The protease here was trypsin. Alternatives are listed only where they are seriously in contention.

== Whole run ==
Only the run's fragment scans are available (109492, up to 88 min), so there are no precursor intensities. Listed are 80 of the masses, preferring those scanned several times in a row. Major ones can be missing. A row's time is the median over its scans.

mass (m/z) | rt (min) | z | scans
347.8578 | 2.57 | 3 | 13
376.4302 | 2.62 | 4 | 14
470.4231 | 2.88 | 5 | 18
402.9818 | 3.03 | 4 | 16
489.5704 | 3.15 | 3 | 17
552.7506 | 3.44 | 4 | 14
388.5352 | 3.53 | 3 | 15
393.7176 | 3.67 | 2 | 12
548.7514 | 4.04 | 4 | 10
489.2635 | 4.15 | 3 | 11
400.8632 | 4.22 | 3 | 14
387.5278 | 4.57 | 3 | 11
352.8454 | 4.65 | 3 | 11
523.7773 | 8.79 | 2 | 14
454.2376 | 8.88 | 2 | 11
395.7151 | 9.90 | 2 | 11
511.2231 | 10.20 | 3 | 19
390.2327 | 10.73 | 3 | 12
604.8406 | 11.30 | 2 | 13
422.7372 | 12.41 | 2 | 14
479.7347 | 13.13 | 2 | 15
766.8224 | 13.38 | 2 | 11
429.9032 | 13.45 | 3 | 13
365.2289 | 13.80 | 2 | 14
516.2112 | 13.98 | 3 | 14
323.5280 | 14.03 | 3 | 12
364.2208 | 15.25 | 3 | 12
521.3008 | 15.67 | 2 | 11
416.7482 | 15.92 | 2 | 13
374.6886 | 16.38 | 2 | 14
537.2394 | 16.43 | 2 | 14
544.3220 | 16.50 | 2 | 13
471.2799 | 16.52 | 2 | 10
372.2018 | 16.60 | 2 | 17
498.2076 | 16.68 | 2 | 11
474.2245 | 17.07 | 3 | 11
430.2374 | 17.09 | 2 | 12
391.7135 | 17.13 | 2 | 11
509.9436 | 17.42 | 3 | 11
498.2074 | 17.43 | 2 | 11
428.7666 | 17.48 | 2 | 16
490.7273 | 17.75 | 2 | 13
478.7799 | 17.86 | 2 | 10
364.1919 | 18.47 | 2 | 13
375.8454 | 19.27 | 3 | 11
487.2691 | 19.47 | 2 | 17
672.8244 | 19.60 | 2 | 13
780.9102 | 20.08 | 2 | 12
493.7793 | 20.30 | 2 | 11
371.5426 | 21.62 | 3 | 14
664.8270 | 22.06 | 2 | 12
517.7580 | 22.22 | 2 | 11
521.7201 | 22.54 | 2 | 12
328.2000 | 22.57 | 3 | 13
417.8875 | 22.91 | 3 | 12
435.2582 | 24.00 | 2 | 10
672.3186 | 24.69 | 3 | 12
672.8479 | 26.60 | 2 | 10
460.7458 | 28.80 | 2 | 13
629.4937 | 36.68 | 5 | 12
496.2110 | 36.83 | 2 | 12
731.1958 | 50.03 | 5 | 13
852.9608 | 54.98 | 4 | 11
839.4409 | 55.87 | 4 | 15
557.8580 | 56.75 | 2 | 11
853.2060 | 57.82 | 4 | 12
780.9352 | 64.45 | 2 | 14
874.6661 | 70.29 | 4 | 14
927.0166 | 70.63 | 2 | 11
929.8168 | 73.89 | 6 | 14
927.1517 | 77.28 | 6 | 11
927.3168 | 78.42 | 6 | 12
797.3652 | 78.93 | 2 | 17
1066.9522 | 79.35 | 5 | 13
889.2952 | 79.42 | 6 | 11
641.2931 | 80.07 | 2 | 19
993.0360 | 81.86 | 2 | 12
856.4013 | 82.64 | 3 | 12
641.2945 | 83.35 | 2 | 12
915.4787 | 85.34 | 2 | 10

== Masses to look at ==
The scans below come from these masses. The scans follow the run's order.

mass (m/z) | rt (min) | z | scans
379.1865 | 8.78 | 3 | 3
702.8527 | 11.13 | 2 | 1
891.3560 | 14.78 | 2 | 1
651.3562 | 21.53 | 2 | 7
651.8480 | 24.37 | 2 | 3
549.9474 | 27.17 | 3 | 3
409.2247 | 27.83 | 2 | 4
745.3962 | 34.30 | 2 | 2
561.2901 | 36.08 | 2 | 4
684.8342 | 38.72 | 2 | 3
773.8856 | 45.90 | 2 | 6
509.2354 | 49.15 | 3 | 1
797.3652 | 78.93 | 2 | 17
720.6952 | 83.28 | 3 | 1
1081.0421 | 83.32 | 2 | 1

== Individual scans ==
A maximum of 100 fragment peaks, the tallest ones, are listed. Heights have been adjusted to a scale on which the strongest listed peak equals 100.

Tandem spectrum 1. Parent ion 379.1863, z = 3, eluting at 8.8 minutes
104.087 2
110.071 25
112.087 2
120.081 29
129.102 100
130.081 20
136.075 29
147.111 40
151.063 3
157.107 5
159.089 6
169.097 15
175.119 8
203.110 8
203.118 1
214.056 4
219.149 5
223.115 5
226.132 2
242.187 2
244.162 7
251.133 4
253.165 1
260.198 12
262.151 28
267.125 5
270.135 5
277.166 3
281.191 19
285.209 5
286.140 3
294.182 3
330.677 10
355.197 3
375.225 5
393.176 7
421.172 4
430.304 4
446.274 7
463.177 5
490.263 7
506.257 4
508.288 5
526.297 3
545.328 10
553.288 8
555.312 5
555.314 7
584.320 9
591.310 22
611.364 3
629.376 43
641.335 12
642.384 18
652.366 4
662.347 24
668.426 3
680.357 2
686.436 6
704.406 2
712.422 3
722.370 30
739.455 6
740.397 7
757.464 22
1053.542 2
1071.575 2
Interpreted peaks: none
Possible sequences: no reliable match

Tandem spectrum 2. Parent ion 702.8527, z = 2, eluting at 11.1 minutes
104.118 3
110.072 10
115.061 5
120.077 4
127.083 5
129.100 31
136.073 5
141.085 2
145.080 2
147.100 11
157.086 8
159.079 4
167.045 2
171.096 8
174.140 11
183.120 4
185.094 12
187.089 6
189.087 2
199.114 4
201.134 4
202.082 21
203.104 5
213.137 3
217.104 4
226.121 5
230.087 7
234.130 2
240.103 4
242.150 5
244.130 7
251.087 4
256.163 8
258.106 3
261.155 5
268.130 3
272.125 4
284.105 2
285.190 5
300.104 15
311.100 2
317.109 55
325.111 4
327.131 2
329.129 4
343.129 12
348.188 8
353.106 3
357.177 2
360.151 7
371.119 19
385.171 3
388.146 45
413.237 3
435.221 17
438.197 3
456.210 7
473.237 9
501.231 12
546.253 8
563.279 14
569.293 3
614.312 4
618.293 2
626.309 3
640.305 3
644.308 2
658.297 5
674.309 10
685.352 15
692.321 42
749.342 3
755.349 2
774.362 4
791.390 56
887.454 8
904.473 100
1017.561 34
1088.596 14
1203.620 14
Interpreted peaks: 261.155 is y2, 348.188 is y3, 435.221 is y4, 563.279 is y5, 692.321 is y6, 791.390 is y7, 904.473 is y8, 1017.561 is y9, 1088.596 is y10, 1203.620 is y11, 202.082 is b2, 317.109 is b3, 388.146 is b4, 501.231 is b5, 614.312 is b6, 244.130 is y2-NH3, 546.253 is y5-NH3, 674.309 is y6-H2O, 774.362 is y7-NH3, 887.454 is y8-NH3, 371.119 is b4-NH3, 360.151 is a4, 473.237 is a5, 258.106 is internal EQ, 357.177 is internal VEQ, 413.237 is internal DAIL
Possible sequences:
* SNDAILVEQSSNK	99%

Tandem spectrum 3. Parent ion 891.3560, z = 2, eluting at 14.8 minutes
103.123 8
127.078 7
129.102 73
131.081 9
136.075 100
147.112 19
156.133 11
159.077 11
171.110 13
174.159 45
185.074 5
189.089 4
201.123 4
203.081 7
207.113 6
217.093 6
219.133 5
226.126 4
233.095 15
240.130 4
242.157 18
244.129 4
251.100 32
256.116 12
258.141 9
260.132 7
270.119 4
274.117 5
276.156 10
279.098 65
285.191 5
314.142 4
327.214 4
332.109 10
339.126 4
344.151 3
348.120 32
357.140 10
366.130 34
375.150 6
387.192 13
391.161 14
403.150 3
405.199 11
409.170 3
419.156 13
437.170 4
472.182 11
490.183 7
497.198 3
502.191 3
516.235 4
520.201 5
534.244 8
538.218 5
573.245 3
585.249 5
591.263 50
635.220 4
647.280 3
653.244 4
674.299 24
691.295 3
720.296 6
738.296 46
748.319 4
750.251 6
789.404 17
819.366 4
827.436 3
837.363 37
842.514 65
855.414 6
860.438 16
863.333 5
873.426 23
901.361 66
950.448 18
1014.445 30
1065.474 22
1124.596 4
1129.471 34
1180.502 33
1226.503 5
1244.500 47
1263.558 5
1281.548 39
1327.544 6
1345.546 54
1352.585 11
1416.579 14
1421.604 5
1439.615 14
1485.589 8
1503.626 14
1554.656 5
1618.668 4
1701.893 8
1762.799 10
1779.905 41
Interpreted peaks: 147.112 is y1, 276.156 is y2, 405.199 is y3, 534.244 is y4, 591.263 is y5, 738.296 is y6, 901.361 is y7, 1014.445 is y8, 1129.471 is y9, 1244.500 is y10, 1345.546 is y11, 1416.579 is y12, 1503.626 is y13, 279.098 is b2, 366.130 is b3, 437.170 is b4, 538.218 is b5, 653.244 is b6, 129.102 is y1-H2O, 258.141 is y2-H2O, 387.192 is y3-H2O, 516.235 is y4-H2O, 573.245 is y5-H2O, 674.299 is y6-CH4SO, 720.296 is y6-H2O, 837.363 is y7-CH4SO, 950.448 is y8-CH4SO, 1065.474 is y9-CH4SO, 1180.502 is y10-CH4SO, 1226.503 is y10-H2O, 1281.548 is y11-CH4SO, 1327.544 is y11-H2O, 1352.585 is y12-CH4SO, 1439.615 is y13-CH4SO, 1485.589 is y13-H2O, 1554.656 is y14-CH4SO, 348.120 is b3-H2O, 419.156 is b4-H2O, 520.201 is b5-H2O, 750.251 is b7-H2O, 863.333 is b8-H2O, 251.100 is a2, 409.170 is a4, 131.081 is internal SA-CO, 159.077 is internal SA, 332.109 is internal TDD, 375.150 is internal DSAT, 403.150 is internal ATDD, 136.075 is imm Y
Possible sequences:
* YDSATDDLYM[Oxidation]GEEEK	99%

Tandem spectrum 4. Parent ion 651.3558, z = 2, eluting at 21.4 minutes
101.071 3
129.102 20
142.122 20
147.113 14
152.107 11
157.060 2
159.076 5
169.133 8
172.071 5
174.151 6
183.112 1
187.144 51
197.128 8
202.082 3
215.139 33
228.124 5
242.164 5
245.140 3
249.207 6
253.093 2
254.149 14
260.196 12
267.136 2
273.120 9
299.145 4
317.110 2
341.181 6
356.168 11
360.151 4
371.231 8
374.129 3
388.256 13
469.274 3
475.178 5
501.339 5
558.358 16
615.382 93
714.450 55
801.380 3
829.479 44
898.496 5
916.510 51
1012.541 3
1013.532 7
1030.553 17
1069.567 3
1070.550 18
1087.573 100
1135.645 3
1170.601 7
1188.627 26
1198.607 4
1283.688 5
Interpreted peaks: 147.113 is y1, 260.196 is y2, 388.256 is y3, 501.339 is y4, 558.358 is y5, 615.382 is y6, 714.450 is y7, 829.479 is y8, 916.510 is y9, 1030.553 is y10, 1087.573 is y11, 1188.627 is y12, 215.139 is b2, 801.380 is b9, 129.102 is y1-H2O, 371.231 is y3-NH3, 898.496 is y9-H2O, 1012.541 is y10-H2O, 1013.532 is y10-NH3, 1069.567 is y11-H2O, 1070.550 is y11-NH3, 1170.601 is y12-H2O, 197.128 is b2-H2O, 254.149 is b3-H2O, 187.144 is a2, 159.076 is internal TG, 172.071 is internal GN, 202.082 is internal NS, 273.120 is internal TGN, 317.110 is internal NSD, 360.151 is internal TGNS, 374.129 is internal GNSD, 101.071 is imm Q
Possible sequences:
* LTGNSDVGGLQIK	99%

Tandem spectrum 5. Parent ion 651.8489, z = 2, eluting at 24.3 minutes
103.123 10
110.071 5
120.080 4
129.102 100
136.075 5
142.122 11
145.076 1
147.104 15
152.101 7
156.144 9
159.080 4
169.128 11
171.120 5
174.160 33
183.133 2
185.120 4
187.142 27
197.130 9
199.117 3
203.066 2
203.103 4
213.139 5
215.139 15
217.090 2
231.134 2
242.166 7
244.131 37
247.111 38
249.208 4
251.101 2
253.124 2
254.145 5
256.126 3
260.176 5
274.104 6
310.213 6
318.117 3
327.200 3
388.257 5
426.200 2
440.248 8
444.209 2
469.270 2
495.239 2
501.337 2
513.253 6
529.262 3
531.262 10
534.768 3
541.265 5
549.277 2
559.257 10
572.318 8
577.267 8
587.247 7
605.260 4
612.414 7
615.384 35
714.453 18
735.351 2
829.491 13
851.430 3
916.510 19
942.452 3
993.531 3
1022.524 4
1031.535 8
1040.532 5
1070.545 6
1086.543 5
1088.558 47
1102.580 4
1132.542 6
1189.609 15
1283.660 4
Relative to scan 4, the neutral mass is about 0.99 Da heavier. Recurring here: that scan's b2, y3, y4, y6, y7 and y9. Moved by the same mass: scan 4's y10 to 1031.535, y11 to 1088.558, y12 to 1189.609.
Interpreted peaks: 388.257 is y3, 501.337 is y4, 615.384 is y6, 714.453 is y7, 916.510 is y9, 1031.535 is y10, 1088.558 is y11, 1189.609 is y12, 215.139 is b2, 129.102 is y1-H2O, 1070.545 is y11-H2O, 197.130 is b2-H2O, 187.142 is a2, 274.104 is internal TGN[Deamidated]
Possible sequences:
* LTGN[Deamidated]SDVGGLQIK	99%

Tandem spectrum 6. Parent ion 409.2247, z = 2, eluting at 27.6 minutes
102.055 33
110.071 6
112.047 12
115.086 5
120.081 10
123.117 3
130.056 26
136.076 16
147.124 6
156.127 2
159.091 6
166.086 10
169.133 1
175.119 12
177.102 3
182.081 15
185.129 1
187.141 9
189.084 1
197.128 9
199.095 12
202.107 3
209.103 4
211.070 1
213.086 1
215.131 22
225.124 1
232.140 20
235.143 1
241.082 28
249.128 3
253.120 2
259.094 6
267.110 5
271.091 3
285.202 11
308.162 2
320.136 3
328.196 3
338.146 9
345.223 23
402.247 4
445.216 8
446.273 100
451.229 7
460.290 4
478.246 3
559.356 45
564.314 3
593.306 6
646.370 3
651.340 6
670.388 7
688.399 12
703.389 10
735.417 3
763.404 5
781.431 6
Interpreted peaks: 175.119 is y1, 232.140 is y2, 345.223 is y3, 446.273 is y4, 559.356 is y5, 688.399 is y6, 259.094 is b2, 328.196 is y3-NH3, 670.388 is y6-H2O, 241.082 is b2-H2O, 102.055 is a1
Possible sequences:
* EELTLGR	98%

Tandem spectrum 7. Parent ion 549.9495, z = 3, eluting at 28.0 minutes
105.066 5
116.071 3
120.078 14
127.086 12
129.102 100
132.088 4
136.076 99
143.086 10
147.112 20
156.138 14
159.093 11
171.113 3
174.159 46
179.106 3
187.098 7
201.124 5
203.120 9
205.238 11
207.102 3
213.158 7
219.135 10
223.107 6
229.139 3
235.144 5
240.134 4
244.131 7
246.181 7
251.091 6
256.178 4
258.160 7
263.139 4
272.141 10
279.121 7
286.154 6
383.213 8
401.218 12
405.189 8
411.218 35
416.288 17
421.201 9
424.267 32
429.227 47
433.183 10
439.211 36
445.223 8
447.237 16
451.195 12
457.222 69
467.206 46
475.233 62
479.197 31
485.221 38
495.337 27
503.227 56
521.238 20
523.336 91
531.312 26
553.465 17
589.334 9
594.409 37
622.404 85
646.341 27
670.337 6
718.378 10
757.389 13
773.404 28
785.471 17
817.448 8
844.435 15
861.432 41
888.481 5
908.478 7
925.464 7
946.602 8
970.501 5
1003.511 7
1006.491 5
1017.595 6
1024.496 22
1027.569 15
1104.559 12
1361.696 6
Interpreted peaks: 147.112 is y1, 589.334 is y6, 718.378 is y7, 817.448 is y8, 888.481 is y9, 1003.511 is y10, 1104.559 is y11, 1361.696 is y14, 286.154 is b2, 129.102 is y1-H2O, 258.160 is a2, 159.093 is imm W
Possible sequences:
* VWASVTDAVEGEAGKK as its M+1 isotope	90%

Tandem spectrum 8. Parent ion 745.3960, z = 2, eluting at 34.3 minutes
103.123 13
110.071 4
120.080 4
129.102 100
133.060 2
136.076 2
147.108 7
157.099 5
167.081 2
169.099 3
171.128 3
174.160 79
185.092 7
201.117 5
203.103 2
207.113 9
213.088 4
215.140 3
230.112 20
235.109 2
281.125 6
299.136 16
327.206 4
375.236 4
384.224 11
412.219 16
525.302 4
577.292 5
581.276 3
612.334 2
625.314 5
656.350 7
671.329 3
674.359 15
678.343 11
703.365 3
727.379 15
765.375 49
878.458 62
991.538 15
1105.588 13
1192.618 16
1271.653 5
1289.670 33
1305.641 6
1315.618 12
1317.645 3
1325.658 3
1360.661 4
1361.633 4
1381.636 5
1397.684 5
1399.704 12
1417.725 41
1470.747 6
Interpreted peaks: 375.236 is y3, 577.292 is y5, 678.343 is y6, 765.375 is y7, 878.458 is y8, 991.538 is y9, 1105.588 is y10, 1192.618 is y11, 1289.670 is y12, 612.334 is b6, 1271.653 is y12-H2O, 281.125 is internal PSN-H2O, 299.136 is internal PSN, 412.219 is internal LPSN, 525.302 is internal PSNII
Possible sequences:
* SLPSNIISTSDVTR	99%

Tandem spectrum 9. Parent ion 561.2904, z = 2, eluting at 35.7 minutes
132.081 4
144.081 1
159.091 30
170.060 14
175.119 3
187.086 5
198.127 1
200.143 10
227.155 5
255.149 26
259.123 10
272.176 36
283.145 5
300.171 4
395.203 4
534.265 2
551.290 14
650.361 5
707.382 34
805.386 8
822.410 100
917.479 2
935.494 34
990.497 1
Interpreted peaks: 175.119 is y1, 395.203 is y3, 822.410 is y7, 935.494 is y8, 300.171 is b2, 805.386 is y7-NH3, 917.479 is y8-H2O, 272.176 is a2, 159.091 is imm W
Possible sequences:
* WIADIQYGR	95%

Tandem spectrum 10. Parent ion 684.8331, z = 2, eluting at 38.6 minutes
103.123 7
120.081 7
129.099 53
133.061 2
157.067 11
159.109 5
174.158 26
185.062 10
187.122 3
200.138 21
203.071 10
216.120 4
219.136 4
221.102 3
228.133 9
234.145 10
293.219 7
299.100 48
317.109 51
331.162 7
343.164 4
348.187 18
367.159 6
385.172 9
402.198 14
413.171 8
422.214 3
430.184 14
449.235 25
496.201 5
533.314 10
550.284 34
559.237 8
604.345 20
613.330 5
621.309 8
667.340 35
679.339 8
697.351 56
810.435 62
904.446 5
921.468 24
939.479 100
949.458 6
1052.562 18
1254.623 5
Interpreted peaks: 234.145 is y2, 348.187 is y3, 449.235 is y4, 550.284 is y5, 697.351 is y6, 810.435 is y7, 939.479 is y8, 1052.562 is y9, 317.109 is b3, 559.237 is b5, 331.162 is y3-NH3, 679.339 is y6-H2O, 921.468 is y8-H2O, 299.100 is b3-H2O, 413.171 is b4-NH3, 200.138 is internal NI-CO, 228.133 is internal NI, 120.081 is imm F
Possible sequences:
* N[Deamidated]SNIELFTTNSK	65%
* NSN[Deamidated]IELFTTNSK	30%

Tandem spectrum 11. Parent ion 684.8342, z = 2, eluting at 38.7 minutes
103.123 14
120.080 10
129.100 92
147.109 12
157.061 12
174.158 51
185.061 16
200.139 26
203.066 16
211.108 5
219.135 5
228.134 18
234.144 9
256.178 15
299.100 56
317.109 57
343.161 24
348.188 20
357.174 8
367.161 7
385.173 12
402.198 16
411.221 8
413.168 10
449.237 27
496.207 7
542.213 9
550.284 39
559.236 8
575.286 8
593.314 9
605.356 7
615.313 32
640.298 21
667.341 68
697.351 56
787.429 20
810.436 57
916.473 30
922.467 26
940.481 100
Interpreted peaks: 234.144 is y2, 348.188 is y3, 449.237 is y4, 550.284 is y5, 697.351 is y6, 810.436 is y7, 203.066 is b2, 317.109 is b3, 559.236 is b5, 299.100 is b3-H2O, 413.168 is b4-NH3, 542.213 is b5-NH3, 357.174 is internal NIE, 120.080 is imm F
Possible sequences:
* N[Deamidated]SNIELFTTNSK	95%

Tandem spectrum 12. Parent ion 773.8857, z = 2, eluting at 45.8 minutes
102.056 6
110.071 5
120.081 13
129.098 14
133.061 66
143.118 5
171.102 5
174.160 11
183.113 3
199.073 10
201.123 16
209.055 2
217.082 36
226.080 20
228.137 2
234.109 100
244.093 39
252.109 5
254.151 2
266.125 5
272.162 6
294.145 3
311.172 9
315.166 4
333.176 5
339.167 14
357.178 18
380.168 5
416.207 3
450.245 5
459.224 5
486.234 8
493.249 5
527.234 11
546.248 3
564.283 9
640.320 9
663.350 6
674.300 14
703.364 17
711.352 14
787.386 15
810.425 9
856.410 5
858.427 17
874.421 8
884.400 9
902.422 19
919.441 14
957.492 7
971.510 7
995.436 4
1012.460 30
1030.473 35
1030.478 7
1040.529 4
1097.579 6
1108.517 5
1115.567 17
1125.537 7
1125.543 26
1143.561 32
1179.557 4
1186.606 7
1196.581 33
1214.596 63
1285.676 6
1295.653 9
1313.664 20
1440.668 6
Interpreted peaks: 133.061 is y1, 234.109 is y2, 333.176 is y3, 244.093 is b2, 357.178 is b3, 902.422 is b7, 1030.473 is b8, 1143.561 is b9, 1214.596 is b10, 1313.664 is b11, 217.082 is y2-NH3, 315.166 is y3-H2O, 1285.676 is y11-H2O, 226.080 is b2-H2O, 339.167 is b3-H2O, 486.234 is b4-H2O, 884.400 is b7-H2O, 1012.460 is b8-H2O, 1125.543 is b9-H2O, 1196.581 is b10-H2O, 1295.653 is b11-H2O, 102.056 is a1, 874.421 is a7, 1115.567 is a9, 1186.606 is a10, 183.113 is internal VT-H2O, 201.123 is internal VT, 252.109 is internal NH, 254.151 is internal AVT-H2O, 266.125 is internal HQ, 272.162 is internal AVT, 380.168 is internal NHQ, 450.245 is internal HQLA, 493.249 is internal NHQL, 527.234 is internal FNHQ, 546.248 is internal FFNH, 110.071 is imm H, 120.081 is imm F
Possible sequences:
* ENLFFNHQLAVTN	99%

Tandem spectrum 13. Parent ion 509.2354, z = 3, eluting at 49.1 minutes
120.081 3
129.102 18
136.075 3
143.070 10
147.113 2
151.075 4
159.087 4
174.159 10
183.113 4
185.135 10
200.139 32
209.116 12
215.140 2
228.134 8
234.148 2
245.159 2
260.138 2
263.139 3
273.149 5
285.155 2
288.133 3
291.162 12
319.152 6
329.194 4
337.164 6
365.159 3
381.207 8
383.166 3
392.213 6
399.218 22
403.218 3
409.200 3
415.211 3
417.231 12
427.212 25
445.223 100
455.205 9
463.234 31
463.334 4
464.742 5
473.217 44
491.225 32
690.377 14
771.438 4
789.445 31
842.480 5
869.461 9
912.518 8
Interpreted peaks: none
Possible sequences: none found

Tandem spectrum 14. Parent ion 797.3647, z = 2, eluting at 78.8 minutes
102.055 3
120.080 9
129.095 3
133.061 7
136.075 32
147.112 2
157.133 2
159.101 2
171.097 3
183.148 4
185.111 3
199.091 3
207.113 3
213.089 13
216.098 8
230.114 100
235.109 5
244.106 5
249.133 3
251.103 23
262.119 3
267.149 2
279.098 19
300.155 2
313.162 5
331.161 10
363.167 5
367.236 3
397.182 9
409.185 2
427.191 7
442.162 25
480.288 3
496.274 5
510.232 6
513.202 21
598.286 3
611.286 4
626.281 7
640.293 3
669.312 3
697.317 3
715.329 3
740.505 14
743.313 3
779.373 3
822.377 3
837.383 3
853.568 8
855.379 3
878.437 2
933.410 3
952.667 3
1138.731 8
Interpreted peaks: 133.061 is y1, 230.114 is y2, 331.161 is y3, 279.098 is b2, 442.162 is b3, 513.202 is b4, 626.281 is b5, 213.089 is y2-NH3, 427.191 is y4-H2O, 822.377 is y7-H2O, 837.383 is b7-H2O, 251.103 is a2, 598.286 is a5, 207.113 is internal YA-CO, 216.098 is internal NT, 235.109 is internal YA, 262.119 is internal FN, 363.167 is internal FNT, 409.185 is internal FFN, 510.232 is internal TFFN, 120.080 is imm F, 136.075 is imm Y
Possible sequences:
* DYYALQTFFNTPN	99%

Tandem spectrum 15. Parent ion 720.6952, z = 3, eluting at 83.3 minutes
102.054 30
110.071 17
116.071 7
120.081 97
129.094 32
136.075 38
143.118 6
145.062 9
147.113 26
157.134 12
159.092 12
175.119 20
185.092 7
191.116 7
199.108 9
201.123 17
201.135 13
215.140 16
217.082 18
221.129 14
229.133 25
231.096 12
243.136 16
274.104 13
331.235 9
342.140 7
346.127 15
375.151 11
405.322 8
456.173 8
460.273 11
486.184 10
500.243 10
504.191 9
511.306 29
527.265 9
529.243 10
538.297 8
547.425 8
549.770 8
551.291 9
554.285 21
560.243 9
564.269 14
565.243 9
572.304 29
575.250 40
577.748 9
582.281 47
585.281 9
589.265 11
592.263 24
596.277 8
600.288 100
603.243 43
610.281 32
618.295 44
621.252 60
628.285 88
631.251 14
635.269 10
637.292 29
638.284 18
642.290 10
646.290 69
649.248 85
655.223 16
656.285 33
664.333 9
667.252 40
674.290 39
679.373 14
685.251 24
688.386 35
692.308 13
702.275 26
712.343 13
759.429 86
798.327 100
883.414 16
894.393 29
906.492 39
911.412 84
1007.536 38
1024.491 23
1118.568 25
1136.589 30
Interpreted peaks: 147.113 is y1, 331.235 is y3, 460.273 is y4, 688.386 is y6, 759.429 is y7, 906.492 is y8, 1007.536 is y9, 1136.589 is y10, 798.327 is b7, 911.412 is b8, 1024.491 is b9, 1118.568 is y10-H2O, 894.393 is b8-NH3, 883.414 is a8, 456.173 is internal PEND, 102.054 is imm E, 120.081 is imm F
Possible sequences:
* LPENDNDIIETFADLEALK	98%

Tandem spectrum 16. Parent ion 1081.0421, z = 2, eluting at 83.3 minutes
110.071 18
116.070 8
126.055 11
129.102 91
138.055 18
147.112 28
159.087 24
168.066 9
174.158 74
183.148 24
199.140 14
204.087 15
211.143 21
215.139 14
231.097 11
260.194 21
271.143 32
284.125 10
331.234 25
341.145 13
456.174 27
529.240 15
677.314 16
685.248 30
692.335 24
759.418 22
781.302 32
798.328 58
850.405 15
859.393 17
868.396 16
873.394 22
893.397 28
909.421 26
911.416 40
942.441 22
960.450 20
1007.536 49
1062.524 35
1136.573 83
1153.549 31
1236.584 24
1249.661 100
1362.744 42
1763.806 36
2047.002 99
Interpreted peaks: 147.112 is y1, 260.194 is y2, 331.234 is y3, 759.418 is y7, 1007.536 is y9, 1136.573 is y10, 1249.661 is y11, 1362.744 is y12, 2047.002 is y18, 211.143 is b2, 798.328 is b7, 911.416 is b8, 1153.549 is b10, 129.102 is y1-H2O, 781.302 is b7-NH3, 893.397 is b8-H2O, 1236.584 is b11-H2O, 183.148 is a2, 231.097 is internal ET, 341.145 is internal PEN, 456.174 is internal PEND
Possible sequences:
* LPENDNDIIETFADLEALK as its M+1 isotope	99%

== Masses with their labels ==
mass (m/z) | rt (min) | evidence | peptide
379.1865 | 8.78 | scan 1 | not assigned
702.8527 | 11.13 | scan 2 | SNDAILVEQSSNK
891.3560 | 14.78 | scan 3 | YDSATDDLYM[Oxidation]GEEEK
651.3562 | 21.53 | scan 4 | LTGNSDVGGLQIK
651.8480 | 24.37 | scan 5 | LTGN[Deamidated]SDVGGLQIK
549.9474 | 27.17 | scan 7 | VWASVTDAVEGEAGKK as its M+1 isotope
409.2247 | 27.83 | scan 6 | EELTLGR
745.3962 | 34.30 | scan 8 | SLPSNIISTSDVTR
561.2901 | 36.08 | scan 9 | WIADIQYGR
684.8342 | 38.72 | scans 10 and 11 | N[Deamidated]SNIELFTTNSK
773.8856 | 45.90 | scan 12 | ENLFFNHQLAVTN
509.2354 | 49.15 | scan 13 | not assigned
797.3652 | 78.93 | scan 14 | DYYALQTFFNTPN
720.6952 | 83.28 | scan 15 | LPENDNDIIETFADLEALK
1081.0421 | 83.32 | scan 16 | LPENDNDIIETFADLEALK as its M+1 isotope